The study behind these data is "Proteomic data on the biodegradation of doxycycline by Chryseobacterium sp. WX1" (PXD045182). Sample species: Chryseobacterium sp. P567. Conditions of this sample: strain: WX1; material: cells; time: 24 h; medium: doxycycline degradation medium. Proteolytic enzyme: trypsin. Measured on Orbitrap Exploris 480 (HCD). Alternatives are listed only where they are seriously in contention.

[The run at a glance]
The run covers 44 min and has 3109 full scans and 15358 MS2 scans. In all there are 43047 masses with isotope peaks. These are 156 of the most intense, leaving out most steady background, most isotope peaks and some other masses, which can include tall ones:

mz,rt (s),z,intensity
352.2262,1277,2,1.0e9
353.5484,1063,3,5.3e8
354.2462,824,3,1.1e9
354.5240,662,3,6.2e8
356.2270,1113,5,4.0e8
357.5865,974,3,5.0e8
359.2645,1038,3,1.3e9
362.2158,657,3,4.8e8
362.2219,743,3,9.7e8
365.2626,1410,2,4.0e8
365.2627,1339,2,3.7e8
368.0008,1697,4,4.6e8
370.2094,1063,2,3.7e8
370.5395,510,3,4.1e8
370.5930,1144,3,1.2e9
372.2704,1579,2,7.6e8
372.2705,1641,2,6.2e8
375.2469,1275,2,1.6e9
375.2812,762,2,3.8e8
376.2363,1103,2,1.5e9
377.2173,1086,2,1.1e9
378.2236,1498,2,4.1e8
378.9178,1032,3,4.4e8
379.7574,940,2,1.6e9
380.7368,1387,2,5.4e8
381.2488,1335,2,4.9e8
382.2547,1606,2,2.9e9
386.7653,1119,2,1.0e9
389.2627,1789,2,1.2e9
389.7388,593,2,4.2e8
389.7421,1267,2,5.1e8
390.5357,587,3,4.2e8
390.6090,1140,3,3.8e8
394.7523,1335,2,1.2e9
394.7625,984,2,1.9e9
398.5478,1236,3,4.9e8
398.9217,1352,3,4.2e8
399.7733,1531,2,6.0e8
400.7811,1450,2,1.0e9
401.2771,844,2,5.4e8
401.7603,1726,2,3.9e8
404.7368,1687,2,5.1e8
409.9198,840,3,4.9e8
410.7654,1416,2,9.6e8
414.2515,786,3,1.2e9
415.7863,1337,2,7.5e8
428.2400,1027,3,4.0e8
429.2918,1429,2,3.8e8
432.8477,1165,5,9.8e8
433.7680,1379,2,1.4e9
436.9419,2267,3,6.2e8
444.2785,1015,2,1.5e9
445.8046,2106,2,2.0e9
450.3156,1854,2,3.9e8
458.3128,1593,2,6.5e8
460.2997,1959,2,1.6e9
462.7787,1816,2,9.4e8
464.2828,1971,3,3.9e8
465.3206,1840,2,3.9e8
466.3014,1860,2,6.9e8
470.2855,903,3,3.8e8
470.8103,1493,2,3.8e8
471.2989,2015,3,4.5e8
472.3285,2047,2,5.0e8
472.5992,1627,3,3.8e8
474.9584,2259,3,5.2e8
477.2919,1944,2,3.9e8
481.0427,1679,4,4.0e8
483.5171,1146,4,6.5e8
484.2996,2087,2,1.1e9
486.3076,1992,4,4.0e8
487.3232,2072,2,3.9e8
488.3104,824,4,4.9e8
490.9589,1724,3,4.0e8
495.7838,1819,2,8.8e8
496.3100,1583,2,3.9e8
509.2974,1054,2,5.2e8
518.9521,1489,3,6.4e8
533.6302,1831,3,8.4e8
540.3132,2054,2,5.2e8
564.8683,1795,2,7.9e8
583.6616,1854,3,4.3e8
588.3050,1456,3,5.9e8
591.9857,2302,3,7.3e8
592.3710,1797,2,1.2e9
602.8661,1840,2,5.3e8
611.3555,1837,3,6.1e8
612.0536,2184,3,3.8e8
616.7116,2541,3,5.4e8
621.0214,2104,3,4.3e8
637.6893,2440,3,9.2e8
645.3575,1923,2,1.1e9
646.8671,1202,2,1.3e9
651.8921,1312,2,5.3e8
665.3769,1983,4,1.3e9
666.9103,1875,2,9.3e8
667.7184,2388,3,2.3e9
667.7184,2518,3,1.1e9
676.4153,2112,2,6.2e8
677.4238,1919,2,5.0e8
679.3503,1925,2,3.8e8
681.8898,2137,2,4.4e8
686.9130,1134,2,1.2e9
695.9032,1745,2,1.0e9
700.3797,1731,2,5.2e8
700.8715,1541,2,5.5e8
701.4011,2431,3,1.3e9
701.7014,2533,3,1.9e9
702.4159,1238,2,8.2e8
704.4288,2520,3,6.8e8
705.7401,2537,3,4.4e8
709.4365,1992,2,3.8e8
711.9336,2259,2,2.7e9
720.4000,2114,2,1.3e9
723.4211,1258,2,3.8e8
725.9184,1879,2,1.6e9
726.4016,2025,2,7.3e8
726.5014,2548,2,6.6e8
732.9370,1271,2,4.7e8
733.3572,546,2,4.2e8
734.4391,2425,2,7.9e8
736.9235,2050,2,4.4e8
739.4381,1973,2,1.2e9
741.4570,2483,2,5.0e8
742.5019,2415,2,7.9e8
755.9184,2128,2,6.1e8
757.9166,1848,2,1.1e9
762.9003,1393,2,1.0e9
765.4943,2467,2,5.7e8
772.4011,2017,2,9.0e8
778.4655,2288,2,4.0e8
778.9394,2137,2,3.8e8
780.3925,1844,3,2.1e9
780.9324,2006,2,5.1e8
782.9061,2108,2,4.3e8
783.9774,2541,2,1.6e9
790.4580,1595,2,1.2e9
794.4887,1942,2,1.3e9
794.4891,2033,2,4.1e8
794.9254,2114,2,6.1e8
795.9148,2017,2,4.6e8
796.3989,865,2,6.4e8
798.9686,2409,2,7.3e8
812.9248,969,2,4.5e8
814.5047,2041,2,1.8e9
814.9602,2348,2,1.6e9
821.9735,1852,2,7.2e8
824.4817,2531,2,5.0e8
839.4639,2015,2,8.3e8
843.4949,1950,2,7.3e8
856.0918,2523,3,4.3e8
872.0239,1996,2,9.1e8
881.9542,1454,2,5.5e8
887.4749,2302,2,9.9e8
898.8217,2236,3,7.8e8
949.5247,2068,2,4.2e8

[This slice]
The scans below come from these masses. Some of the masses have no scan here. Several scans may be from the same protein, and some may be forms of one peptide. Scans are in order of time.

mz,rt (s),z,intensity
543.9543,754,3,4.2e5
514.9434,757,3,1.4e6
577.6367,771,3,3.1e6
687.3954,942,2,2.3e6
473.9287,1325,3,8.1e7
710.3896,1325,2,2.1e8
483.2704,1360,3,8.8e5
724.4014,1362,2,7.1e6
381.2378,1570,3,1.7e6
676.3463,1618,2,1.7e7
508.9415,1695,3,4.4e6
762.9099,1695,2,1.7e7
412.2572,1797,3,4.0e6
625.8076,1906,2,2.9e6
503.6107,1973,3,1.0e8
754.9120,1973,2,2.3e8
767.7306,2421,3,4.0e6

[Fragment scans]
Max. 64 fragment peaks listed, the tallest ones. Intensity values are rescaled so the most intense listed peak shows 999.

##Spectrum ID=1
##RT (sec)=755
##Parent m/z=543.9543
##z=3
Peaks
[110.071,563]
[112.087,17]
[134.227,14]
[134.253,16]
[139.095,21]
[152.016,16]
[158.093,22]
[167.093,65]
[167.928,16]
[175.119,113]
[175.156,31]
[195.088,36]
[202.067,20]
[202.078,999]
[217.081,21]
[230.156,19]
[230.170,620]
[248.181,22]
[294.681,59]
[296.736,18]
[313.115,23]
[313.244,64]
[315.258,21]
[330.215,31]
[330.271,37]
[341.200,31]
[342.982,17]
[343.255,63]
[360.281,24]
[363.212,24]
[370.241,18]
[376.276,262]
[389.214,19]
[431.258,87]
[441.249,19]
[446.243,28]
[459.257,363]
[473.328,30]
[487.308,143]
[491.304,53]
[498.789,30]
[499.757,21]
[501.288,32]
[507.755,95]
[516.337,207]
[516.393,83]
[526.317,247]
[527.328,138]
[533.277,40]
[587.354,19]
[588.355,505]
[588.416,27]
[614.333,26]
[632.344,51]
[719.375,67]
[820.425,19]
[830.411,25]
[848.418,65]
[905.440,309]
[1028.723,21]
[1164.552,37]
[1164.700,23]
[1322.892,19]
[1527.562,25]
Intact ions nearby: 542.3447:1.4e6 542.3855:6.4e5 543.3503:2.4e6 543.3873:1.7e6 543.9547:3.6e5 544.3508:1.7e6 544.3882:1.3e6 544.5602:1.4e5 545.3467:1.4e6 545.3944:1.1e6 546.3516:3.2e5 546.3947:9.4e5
Labelled peaks: 376.276 = y1 +K(+229.16), 491.304 = y2 +D, 588.355 = y3 +P, 294.681 = y3^2, 363.212 = y4^2 +H, 499.757 = y7^2 +SEG, 446.243 = b2 +(+229.16)-SE, 533.277 = b3 +S, 632.344 = b4 +V, 719.375 = b5 +S, 848.418 = b6 +E, 905.440 = b7 +G, 614.333 = b4-18, 830.411 = b6-18, 820.425 = a6, 110.071 = H immonium, 230.170 = tag ion
Candidate: (+229.16)-SESVSEGHPDK(+229.16) [99%]
From: S-adenosylmethionine synthase (metK, A0A411DNV9, Chryseobacterium indologenes)

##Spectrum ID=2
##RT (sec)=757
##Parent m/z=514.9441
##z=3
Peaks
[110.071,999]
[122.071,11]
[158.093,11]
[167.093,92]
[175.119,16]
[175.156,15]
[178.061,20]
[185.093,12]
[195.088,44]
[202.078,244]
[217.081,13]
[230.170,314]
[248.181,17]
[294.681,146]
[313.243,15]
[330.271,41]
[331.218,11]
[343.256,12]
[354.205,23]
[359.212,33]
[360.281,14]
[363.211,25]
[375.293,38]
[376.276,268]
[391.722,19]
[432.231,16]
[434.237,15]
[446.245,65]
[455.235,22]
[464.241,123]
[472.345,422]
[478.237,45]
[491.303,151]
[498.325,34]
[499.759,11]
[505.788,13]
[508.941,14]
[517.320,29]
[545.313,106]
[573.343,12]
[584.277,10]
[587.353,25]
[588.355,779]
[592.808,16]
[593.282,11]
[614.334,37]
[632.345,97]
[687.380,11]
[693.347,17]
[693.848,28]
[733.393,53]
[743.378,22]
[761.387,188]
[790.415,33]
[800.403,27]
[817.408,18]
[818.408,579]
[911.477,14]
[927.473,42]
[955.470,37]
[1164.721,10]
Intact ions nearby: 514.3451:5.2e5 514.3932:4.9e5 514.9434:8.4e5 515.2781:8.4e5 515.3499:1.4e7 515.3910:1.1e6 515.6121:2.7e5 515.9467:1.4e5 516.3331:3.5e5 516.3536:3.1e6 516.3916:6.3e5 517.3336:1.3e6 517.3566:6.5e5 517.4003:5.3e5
Compared with scan 1, this peptide measures about 87.03 Da lighter. Shared peaks include that scan's y1, y2, y3, y3^2, y4^2 and y7^2. Moved by the same mass: scan 1's b2 to 359.212 (b1 here), b3 to 446.245 (b2 here), b4 to 545.313 (b3 here), b5 to 632.345 (b4 here), b6 to 761.387 (b5 here).
Labelled peaks: 376.276 = y1 +K(+229.16), 491.303 = y2 +D, 588.355 = y3 +P, 294.681 = y3^2, 363.211 = y4^2 +H, 391.722 = y5^2 +G, 911.477 = y6 +E, 499.759 = y7^2 +S, 592.808 = y9^2 +SV, 359.212 = b1 +(+229.16)-E, 446.245 = b2 +S, 545.313 = b3 +V, 632.345 = b4 +S, 761.387 = b5 +E, 818.408 = b6 +G, 955.470 = b7 +H, 478.237 = b7^2, 584.277 = b9^2 +PD, 354.205 = y4-18^2, 614.334 = b4-18, 743.378 = b5-18, 800.403 = b6-18, 331.218 = a1, 517.320 = a3, 733.393 = a5, 790.415 = a6, 927.473 = a7, 508.941 = parent-18^3, 167.093 = int GH-28, 195.088 = int GH, 217.081 = int SE, 110.071 = H immonium, 230.170 = tag ion
Candidate: (+229.16)-ESVSEGHPDK(+229.16) [99%]
From: S-adenosylmethionine synthase (metK, A0A411DNV9, Chryseobacterium indologenes)

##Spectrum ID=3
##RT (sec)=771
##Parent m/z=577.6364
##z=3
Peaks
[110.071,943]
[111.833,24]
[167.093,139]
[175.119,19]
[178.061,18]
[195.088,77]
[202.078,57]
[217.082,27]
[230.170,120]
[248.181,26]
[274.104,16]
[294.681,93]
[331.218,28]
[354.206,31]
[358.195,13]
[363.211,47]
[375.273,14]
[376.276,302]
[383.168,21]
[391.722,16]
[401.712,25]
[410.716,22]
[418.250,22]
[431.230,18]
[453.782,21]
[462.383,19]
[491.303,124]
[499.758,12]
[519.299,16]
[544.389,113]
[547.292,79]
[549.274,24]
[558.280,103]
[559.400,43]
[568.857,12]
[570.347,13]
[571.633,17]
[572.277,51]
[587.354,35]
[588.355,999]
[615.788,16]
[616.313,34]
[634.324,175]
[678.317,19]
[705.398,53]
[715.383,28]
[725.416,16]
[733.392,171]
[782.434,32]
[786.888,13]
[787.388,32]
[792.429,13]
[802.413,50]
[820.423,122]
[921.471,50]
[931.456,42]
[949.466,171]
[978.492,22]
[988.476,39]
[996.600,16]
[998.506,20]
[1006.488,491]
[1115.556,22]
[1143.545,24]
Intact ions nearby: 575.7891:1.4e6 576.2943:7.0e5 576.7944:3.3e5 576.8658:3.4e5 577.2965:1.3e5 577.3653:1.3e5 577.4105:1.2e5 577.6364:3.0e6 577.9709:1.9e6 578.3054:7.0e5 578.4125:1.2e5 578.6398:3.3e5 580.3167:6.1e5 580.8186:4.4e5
Compared with scan 1, the neutral mass is about 101.05 Da heavier. The peaks in common include that scan's y1, y2, y3, y3^2, y4^2 and y7^2. Shifted by that mass: scan 1's b2 to 547.292 (b3 here), b3 to 634.324 (b4 here), b4 to 733.392 (b5 here), b5 to 820.423 (b6 here), b6 to 949.466 (b7 here).
Labelled peaks: 376.276 = y1 +K(+229.16), 491.303 = y2 +D, 588.355 = y3 +P, 294.681 = y3^2, 725.416 = y4 +H, 363.211 = y4^2, 782.434 = y5 +G, 391.722 = y5^2, 998.506 = y7 +SE, 499.758 = y7^2, 331.218 = b1 +(+229.16)-T, 418.250 = b2 +S, 547.292 = b3 +E, 634.324 = b4 +S, 733.392 = b5 +V, 820.423 = b6 +S, 949.466 = b7 +E, 1006.488 = b8 +G, 1143.545 = b9 +H, 572.277 = b9^2, 678.317 = b11^2 +PD, 570.347 = y3-18, 354.206 = y4-18^2, 616.313 = b4-18, 715.383 = b5-18, 802.413 = b6-18, 931.456 = b7-18, 988.476 = b8-18, 519.299 = a3, 705.398 = a5, 792.429 = a6, 921.471 = a7, 978.492 = a8, 1115.556 = a9, 571.633 = parent-18^3, 167.093 = int GH-28, 195.088 = int GH, 217.082 = int SE, 274.104 = int SEG, 110.071 = H immonium, 230.170 = tag ion
Candidate: (+229.16)-TSESVSEGHPDK(+229.16) [99%]
From: S-adenosylmethionine synthase (metK, A0A411DNV9, Chryseobacterium indologenes)

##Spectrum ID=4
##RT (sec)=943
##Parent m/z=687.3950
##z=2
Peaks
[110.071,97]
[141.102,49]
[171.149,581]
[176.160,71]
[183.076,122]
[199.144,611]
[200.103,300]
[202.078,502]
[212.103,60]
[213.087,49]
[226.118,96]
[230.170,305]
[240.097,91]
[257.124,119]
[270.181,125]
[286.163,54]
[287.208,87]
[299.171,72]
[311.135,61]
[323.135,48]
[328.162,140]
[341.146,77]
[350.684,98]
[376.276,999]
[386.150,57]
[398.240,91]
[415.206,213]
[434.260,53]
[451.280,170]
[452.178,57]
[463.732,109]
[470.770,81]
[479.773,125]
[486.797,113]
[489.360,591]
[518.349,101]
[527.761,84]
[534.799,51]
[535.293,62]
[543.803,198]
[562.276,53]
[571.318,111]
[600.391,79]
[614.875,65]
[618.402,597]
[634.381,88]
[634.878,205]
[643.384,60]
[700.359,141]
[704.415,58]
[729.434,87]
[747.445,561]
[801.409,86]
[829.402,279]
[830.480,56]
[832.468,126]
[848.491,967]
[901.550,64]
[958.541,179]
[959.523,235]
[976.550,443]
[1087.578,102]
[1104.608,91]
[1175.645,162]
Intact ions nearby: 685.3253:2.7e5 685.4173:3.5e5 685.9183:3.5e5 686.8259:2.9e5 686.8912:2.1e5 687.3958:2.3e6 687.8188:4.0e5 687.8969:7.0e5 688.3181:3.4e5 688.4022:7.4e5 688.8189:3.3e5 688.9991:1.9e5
Labelled peaks: 376.276 = y1 +K(+229.16), 489.360 = y2 +I, 618.402 = y3 +E, 747.445 = y4 +E, 848.491 = y5 +T, 976.550 = y6 +Q, 1104.608 = y7 +Q, 1175.645 = y8 +A, 199.144 = b2 +VV, 270.181 = b3 +A, 398.240 = b4 +Q, 600.391 = y3-18, 729.434 = y4-18, 830.480 = y5-18, 958.541 = y6-18, 959.523 = y6-17, 479.773 = y6-18^2, 1087.578 = y7-17, 543.803 = y7-18^2, 171.149 = a2, 200.103 = int AQ, 257.124 = int QQ, 299.171 = int VAQ, 328.162 = int AQQ, 230.170 = tag ion
Candidate: VVAQQTEEIK(+229.16) [99%]
From: S-adenosylmethionine synthase (metK, A0A411DNV9, Chryseobacterium indologenes)

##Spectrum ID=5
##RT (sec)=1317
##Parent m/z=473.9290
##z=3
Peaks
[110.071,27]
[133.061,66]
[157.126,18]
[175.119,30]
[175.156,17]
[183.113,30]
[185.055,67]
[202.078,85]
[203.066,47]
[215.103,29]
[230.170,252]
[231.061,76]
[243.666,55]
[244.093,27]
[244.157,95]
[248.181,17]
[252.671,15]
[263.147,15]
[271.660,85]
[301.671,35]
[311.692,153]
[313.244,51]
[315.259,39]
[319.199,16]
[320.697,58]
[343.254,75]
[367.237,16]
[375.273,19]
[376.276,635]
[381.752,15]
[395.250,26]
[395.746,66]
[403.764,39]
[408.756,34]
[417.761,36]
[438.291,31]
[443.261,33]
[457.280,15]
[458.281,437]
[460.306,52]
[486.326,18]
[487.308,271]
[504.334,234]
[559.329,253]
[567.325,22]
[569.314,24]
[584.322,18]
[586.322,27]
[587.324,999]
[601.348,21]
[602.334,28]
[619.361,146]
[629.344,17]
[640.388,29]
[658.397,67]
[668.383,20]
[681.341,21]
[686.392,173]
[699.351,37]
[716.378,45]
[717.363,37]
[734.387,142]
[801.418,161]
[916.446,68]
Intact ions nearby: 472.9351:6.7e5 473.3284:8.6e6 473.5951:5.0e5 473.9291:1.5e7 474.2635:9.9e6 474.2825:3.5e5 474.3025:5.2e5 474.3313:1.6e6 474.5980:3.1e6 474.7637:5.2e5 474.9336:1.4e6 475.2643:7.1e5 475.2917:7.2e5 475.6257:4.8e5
Labelled peaks: 376.276 = y1 +K(+229.16), 504.334 = y2 +Q, 252.671 = y2^2, 619.361 = y3 +D, 734.387 = y4 +D, 343.254 = b1 +(+229.16)-I, 458.281 = b2 +D, 587.324 = b3 +E, 686.392 = b4 +V, 801.418 = b5 +D, 916.446 = b6 +D, 486.326 = y2-18, 487.308 = y2-17, 244.157 = y2-17^2, 601.348 = y3-18, 602.334 = y3-17, 301.671 = y3-17^2, 716.378 = y4-18, 717.363 = y4-17, 569.314 = b3-18, 668.383 = b4-18, 315.259 = a1, 559.329 = a3, 658.397 = a4, 203.066 = int DD-28, 215.103 = int VD, 231.061 = int DD, 244.093 = int DQ, 230.170 = tag ion
Candidate: (+229.16)-IDEVDDQK(+229.16) [99%]
From: SRPBCC family protein (EU348_03550, A0A411DIT5, Chryseobacterium indologenes)

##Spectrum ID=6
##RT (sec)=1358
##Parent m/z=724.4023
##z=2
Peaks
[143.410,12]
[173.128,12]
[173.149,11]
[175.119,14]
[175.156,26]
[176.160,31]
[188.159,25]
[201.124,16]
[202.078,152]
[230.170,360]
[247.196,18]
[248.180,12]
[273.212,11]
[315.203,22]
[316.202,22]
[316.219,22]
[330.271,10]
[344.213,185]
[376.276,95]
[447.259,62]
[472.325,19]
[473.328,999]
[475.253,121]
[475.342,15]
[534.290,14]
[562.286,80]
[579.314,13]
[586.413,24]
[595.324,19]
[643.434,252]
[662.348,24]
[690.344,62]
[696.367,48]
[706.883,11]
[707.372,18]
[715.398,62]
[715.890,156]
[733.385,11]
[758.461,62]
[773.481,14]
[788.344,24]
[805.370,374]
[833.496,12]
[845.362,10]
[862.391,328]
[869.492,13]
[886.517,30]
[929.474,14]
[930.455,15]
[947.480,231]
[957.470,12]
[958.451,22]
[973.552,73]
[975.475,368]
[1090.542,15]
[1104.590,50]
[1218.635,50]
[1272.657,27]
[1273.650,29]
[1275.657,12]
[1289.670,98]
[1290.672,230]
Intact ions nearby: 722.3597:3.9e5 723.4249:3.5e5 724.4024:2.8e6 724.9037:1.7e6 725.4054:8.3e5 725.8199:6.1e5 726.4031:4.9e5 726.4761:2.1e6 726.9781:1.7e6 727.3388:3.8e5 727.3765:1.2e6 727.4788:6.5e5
Labelled peaks: 376.276 = y1 +K(+229.16), 473.328 = y2 +P, 586.413 = y3 +I, 643.434 = y4 +G, 758.461 = y5 +D, 886.517 = y6 +Q, 973.552 = y7 +S, 1104.590 = y8 +M, 344.213 = b1 +(+229.16)-N, 475.253 = b2 +M, 562.286 = b3 +S, 690.344 = b4 +Q, 805.370 = b5 +D, 862.391 = b6 +G, 975.475 = b7 +I, 869.492 = y6-17, 788.344 = b5-17, 845.362 = b6-17, 957.470 = b7-18, 958.451 = b7-17, 316.219 = a1, 447.259 = a2, 534.290 = a3, 662.348 = a4, 947.480 = a7, 715.398 = parent-18^2, 715.890 = parent-17^2, 230.170 = tag ion
Candidate: (+229.16)-NMSQDGIPK(+229.16) [99%]
From: DUF2062 domain-containing protein (EG352_13390, A0AAD0Z0Z4, Chryseobacterium indologenes)

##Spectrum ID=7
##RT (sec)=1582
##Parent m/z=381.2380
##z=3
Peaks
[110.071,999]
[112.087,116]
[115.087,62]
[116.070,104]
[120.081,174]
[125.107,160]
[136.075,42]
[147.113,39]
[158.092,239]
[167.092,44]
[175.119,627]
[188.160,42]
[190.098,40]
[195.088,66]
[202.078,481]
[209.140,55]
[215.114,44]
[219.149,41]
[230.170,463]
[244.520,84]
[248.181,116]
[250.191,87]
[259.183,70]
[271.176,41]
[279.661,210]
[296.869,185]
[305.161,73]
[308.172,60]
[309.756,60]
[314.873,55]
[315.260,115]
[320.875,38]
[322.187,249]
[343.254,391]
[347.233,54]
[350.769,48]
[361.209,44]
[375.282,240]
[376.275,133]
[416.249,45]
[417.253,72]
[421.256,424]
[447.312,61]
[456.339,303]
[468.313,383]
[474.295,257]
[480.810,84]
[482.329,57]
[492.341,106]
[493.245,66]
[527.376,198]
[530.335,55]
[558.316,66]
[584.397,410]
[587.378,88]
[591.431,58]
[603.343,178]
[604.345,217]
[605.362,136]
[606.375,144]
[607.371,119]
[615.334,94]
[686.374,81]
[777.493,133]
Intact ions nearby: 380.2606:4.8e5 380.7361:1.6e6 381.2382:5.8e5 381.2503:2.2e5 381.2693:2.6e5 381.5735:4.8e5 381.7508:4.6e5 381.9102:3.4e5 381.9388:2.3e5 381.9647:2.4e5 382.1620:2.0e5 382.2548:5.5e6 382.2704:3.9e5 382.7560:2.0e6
Labelled peaks: 175.119 = y1 +R, 322.187 = y2 +F, 421.256 = y3 +V, 558.316 = y4 +H, 279.661 = y4^2, 615.334 = y5 +G, 308.172 = y5^2, 686.374 = y6 +A, 343.254 = b1 +(+229.16)-L, 456.339 = b2 +I, 527.376 = b3 +A, 584.397 = b4 +G, 158.092 = y1-17, 305.161 = y2-17, 315.260 = a1, 167.092 = int GH-28, 195.088 = int GH, 110.071 = H immonium, 112.087 = R-17 immonium, 120.081 = F immonium, 230.170 = tag ion
Candidate: (+229.16)-LIAGHVFR [99%]
From: Exosortase F system-associated protein (EU348_17570, A0A411DRB2, Chryseobacterium indologenes)

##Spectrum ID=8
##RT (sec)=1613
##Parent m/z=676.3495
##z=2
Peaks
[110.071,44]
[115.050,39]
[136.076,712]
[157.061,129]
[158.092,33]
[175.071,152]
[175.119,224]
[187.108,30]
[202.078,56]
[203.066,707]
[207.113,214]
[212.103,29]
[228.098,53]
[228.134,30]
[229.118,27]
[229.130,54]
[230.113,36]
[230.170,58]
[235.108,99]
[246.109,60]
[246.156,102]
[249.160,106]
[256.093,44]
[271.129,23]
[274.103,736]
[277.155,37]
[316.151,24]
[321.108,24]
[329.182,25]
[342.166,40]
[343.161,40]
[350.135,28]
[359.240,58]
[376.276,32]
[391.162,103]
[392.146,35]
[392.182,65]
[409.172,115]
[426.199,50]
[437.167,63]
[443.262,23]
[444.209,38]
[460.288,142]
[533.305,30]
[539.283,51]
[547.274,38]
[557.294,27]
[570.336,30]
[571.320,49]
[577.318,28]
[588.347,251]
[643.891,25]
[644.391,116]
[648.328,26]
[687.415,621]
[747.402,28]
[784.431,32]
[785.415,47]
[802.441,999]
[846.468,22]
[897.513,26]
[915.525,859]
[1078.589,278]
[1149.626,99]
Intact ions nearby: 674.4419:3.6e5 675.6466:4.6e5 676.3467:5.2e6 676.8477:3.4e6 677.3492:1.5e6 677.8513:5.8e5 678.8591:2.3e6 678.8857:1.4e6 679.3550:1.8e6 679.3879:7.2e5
Labelled peaks: 175.119 = y1 +R, 246.156 = y2 +A, 359.240 = y3 +I, 460.288 = y4 +T, 588.347 = y5 +Q, 687.415 = y6 +V, 802.441 = y7 +D, 915.525 = y8 +L, 1078.589 = y9 +Y, 1149.626 = y10 +A, 203.066 = b2 +SD, 274.103 = b3 +A, 437.167 = b4 +Y, 158.092 = y1-17, 229.130 = y2-17, 443.262 = y4-17, 570.336 = y5-18, 571.320 = y5-17, 784.431 = y7-18, 785.415 = y7-17, 897.513 = y8-18, 256.093 = b3-18, 175.071 = a2, 246.109 = a3, 409.172 = a4, 207.113 = int AY-28, 212.103 = int QT-18, 228.134 = int VQ, 229.118 = int LD, 230.113 = int QT, 235.108 = int AY, 249.160 = int YL-28, 277.155 = int YL, 329.182 = int VQT, 343.161 = int DVQ, 350.135 = int DAY, 392.182 = int YLD, 444.209 = int DVQT, 136.076 = Y immonium
Candidate: SDAYLDVQTIAR [90%]
From: S-adenosylmethionine synthase (metK, A0A411DNV9, Chryseobacterium indologenes)

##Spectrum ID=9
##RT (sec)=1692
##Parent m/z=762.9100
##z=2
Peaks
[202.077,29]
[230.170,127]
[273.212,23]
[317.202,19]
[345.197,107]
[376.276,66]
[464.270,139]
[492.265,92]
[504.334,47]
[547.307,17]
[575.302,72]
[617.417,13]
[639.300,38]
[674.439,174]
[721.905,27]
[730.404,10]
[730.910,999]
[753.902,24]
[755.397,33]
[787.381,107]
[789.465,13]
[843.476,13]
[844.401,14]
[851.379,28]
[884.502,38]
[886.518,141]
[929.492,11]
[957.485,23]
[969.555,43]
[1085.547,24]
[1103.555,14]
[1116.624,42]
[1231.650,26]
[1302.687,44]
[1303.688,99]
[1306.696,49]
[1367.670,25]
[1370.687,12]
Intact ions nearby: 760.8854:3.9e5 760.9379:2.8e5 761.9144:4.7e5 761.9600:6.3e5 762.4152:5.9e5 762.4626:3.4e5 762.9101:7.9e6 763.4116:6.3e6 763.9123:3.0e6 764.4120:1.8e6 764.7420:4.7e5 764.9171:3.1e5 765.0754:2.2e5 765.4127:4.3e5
Labelled peaks: 376.276 = y1 +K(+229.16), 504.334 = y2 +Q, 617.417 = y3 +L, 674.439 = y4 +G, 789.465 = y5 +D, 886.518 = y6 +P, 345.197 = b1 +(+229.16)-D, 492.265 = b2 +F, 639.300 = b3 +M(+15.99), 851.379 = b5 +PD, 969.555 = y7-64, 1116.624 = y8-64, 575.302 = b3-64, 787.381 = b5-64, 844.401 = b6-64, 957.485 = b7-64, 1085.547 = b8-64, 317.202 = a1, 464.270 = a2, 730.910 = parent-64^2, 753.902 = parent-18^2, 230.170 = tag ion
Candidate: (+229.16)-DFM(+15.99)PDGLQK(+229.16) [99%]
From: SRPBCC family protein (EU348_03550, A0A411DIT5, Chryseobacterium indologenes)

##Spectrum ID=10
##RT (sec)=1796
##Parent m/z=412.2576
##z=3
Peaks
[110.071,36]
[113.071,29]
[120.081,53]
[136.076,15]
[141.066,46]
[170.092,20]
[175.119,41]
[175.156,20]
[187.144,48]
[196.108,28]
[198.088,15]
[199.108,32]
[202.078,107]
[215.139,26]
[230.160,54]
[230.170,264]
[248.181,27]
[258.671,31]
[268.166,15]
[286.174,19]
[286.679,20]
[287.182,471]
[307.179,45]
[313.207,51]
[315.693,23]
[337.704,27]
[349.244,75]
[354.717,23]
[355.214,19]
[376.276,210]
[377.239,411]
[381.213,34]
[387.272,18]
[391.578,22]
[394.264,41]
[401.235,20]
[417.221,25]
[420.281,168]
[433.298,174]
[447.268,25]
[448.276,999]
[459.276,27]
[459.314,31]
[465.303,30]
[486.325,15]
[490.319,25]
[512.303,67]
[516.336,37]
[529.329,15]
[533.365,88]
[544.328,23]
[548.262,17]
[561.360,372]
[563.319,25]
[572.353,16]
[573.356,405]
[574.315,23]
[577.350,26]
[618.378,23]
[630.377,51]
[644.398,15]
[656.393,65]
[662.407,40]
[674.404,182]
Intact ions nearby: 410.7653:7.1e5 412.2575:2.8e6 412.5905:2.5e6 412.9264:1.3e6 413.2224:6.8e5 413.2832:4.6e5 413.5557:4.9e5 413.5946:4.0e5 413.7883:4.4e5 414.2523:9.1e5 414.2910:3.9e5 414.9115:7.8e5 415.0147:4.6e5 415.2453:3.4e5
Labelled peaks: 376.276 = y1 +K(+229.16), 490.319 = y2 +N, 662.407 = y4 +AT, 377.239 = b1 +(+229.16)-F, 573.356 = b3 +VP, 644.398 = b4 +A, 287.182 = y3-18^2, 349.244 = a1, 268.166 = int VPA, 120.081 = F immonium, 230.170 = tag ion
Candidate: (+229.16)-FVPATNK(+229.16) [45%]
From: YjgP/YjgQ family permease (EG352_02325, A0A1Z3VZY5, Chryseobacterium indologenes), if the peptide is right

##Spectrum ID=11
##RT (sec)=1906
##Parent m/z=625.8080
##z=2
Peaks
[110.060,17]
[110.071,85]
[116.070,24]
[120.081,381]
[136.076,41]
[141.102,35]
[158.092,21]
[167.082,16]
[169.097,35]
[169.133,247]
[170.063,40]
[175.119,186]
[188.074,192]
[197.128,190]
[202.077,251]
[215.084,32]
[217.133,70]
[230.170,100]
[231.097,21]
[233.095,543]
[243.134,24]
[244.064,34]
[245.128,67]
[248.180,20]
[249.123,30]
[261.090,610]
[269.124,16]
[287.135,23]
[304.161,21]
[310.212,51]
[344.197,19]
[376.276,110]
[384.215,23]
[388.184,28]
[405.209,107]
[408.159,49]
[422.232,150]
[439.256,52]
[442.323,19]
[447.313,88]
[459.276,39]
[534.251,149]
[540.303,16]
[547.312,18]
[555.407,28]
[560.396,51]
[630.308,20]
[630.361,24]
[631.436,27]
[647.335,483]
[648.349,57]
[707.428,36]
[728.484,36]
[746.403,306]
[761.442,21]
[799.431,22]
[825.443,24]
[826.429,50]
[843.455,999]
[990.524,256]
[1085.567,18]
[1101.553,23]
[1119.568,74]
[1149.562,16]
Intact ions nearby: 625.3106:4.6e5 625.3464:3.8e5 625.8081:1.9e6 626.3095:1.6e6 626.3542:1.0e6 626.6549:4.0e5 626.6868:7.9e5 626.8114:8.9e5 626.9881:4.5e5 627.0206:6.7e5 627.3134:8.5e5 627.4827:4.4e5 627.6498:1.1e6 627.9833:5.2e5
Labelled peaks: none
Candidate: no reliable match

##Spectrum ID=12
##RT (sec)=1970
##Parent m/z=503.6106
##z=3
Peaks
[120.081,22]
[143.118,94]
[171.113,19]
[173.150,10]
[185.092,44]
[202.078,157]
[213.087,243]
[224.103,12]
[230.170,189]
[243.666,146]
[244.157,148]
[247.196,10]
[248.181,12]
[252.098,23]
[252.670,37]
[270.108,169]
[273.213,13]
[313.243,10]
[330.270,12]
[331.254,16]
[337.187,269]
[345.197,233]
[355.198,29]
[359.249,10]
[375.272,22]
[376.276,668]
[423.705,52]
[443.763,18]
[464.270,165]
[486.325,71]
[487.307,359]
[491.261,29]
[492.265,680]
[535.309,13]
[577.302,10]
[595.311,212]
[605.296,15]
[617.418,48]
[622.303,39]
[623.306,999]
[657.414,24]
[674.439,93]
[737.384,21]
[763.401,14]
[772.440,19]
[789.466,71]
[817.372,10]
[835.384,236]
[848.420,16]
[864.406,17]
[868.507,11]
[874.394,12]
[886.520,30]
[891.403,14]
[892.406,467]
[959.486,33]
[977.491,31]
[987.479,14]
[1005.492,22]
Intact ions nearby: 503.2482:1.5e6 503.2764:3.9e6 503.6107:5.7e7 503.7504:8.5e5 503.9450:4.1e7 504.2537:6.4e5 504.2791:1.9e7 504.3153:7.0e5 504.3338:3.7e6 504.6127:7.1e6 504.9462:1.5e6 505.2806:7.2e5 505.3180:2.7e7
Against scan 9, the neutral mass is about 16.00 Da lighter. The peaks in common include that scan's b1, b2, y1, y3, y4, y5 and y6. Moved by the same mass: that scan's b3 to 623.306, b5 to 835.384.
Labelled peaks: 376.276 = y1 +K(+229.16), 252.670 = y2^2 +Q, 617.418 = y3 +L, 674.439 = y4 +G, 789.466 = y5 +D, 886.520 = y6 +P, 443.763 = y6^2, 345.197 = b1 +(+229.16)-D, 492.265 = b2 +F, 623.306 = b3 +M, 835.384 = b5 +PD, 892.406 = b6 +G, 1005.492 = b7 +L, 359.249 = y1-17, 486.325 = y2-18, 487.307 = y2-17, 244.157 = y2-17^2, 657.414 = y4-17, 772.440 = y5-17, 868.507 = y6-18, 605.296 = b3-18, 817.372 = b5-18, 874.394 = b6-18, 987.479 = b7-18, 464.270 = a2, 595.311 = a3, 864.406 = a6, 977.491 = a7, 143.118 = int GL-28, 171.113 = int GL, 185.092 = int PD-28, 213.087 = int PD, 270.108 = int PDG, 120.081 = F immonium, 230.170 = tag ion
Candidate: (+229.16)-DFMPDGLQK(+229.16) [99%]
From: SRPBCC family protein (EU348_03550, A0A411DIT5, Chryseobacterium indologenes)

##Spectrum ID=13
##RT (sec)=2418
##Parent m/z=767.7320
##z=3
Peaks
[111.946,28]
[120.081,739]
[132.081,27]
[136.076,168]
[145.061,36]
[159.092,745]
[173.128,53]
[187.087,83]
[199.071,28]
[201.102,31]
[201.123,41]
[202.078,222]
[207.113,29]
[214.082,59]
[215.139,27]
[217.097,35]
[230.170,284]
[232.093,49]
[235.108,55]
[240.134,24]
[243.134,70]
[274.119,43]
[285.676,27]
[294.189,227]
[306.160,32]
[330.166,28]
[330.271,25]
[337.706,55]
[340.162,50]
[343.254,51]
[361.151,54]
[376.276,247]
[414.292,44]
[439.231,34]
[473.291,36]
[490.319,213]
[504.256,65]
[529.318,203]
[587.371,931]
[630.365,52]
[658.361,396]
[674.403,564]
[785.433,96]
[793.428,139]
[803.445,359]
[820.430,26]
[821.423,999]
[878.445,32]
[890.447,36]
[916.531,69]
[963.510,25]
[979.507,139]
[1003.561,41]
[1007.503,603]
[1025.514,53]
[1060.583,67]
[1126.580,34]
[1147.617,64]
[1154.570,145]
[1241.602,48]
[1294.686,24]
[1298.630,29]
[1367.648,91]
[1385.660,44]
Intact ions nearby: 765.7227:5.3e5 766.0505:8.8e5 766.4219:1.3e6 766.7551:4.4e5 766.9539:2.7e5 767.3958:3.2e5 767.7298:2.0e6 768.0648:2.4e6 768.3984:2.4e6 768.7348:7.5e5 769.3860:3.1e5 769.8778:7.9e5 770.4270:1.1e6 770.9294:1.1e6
Labelled peaks: 376.276 = y1 +K(+229.16), 490.319 = y2 +N, 587.371 = y3 +P, 294.189 = y3^2, 674.403 = y4 +S, 337.706 = y4^2, 803.445 = y5 +E, 916.531 = y6 +L, 1003.561 = y7 +S, 1060.583 = y8 +G, 1147.617 = y9 +S, 1294.686 = y10 +F, 343.254 = b1 +(+229.16)-L, 414.292 = b2 +A, 529.318 = b3 +D, 658.361 = b4 +E, 821.423 = b5 +Y, 1007.503 = b6 +W, 1154.570 = b7 +F, 1241.602 = b8 +S, 1298.630 = b9 +G, 1385.660 = b10 +S, 473.291 = y2-17, 285.676 = y3-17^2, 785.433 = y5-18, 1367.648 = b10-18, 630.365 = a4, 793.428 = a5, 979.507 = a6, 1126.580 = a7, 145.061 = int SG, 173.128 = int SL-28, 201.123 = int SL, 207.113 = int FS-28, 214.082 = int SGS-18, 215.139 = int LE-28, 217.097 = int FS-18, 232.093 = int SGS, 235.108 = int FS, 243.134 = int LE, 330.166 = int SLE, 120.081 = F immonium, 136.076 = Y immonium, 159.092 = W immonium, 230.170 = tag ion
Candidate: (+229.16)-LADEYWFSGSLESPNK(+229.16) [99%]
From: T9SS type A sorting domain-containing protein (EU348_01575, A0A411DHQ3, Chryseobacterium indologenes)

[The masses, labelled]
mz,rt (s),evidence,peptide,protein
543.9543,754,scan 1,(+229.16)-SESVSEGHPDK(+229.16),metK
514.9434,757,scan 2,(+229.16)-ESVSEGHPDK(+229.16),metK
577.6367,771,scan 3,(+229.16)-TSESVSEGHPDK(+229.16),metK
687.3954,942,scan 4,VVAQQTEEIK(+229.16),metK
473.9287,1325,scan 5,(+229.16)-IDEVDDQK(+229.16),SRPBCC family protein (A0A411DIT5)
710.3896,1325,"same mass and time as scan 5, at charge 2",(+229.16)-IDEVDDQK(+229.16),SRPBCC family protein (A0A411DIT5)
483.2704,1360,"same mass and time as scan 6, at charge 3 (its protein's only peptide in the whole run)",(+229.16)-NMSQDGIPK(+229.16),DUF2062 domain-containing protein (A0AAD0Z0Z4) (rests on one peptide)
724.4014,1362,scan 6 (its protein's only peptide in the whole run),(+229.16)-NMSQDGIPK(+229.16),DUF2062 domain-containing protein (A0AAD0Z0Z4) (rests on one peptide)
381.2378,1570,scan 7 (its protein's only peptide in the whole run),(+229.16)-LIAGHVFR,Exosortase F system-associated protein (A0A411DRB2) (rests on one peptide)
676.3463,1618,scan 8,SDAYLDVQTIAR,metK
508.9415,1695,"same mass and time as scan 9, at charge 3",(+229.16)-DFM(+15.99)PDGLQK(+229.16),SRPBCC family protein (A0A411DIT5)
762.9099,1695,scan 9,(+229.16)-DFM(+15.99)PDGLQK(+229.16),SRPBCC family protein (A0A411DIT5)
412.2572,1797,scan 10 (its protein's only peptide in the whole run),(+229.16)-FVPATNK(+229.16) (only a guess),"YjgP/YjgQ family permease (A0A1Z3VZY5), if the peptide is right (rests on one peptide)"
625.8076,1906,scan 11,unknown,-
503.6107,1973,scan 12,(+229.16)-DFMPDGLQK(+229.16),SRPBCC family protein (A0A411DIT5)
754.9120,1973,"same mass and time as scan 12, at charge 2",(+229.16)-DFMPDGLQK(+229.16),SRPBCC family protein (A0A411DIT5)
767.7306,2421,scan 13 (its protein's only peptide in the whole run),(+229.16)-LADEYWFSGSLESPNK(+229.16),T9SS type A sorting domain-containing protein (A0A411DHQ3) (rests on one peptide)

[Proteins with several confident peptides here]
- Scans 1, 2, 3, 4 and 8: 5 peptides of S-adenosylmethionine synthase (metK, A0A411DNV9, Chryseobacterium indologenes). These scans cover residues 6-17, 58-69 and 224-233 of its 426 residues.
- Scans 5, 9 and 12: 2 peptides of SRPBCC family protein (EU348_03550, A0A411DIT5, Chryseobacterium indologenes). These scans cover residues 29-37 and 59-66 of its 129 residues.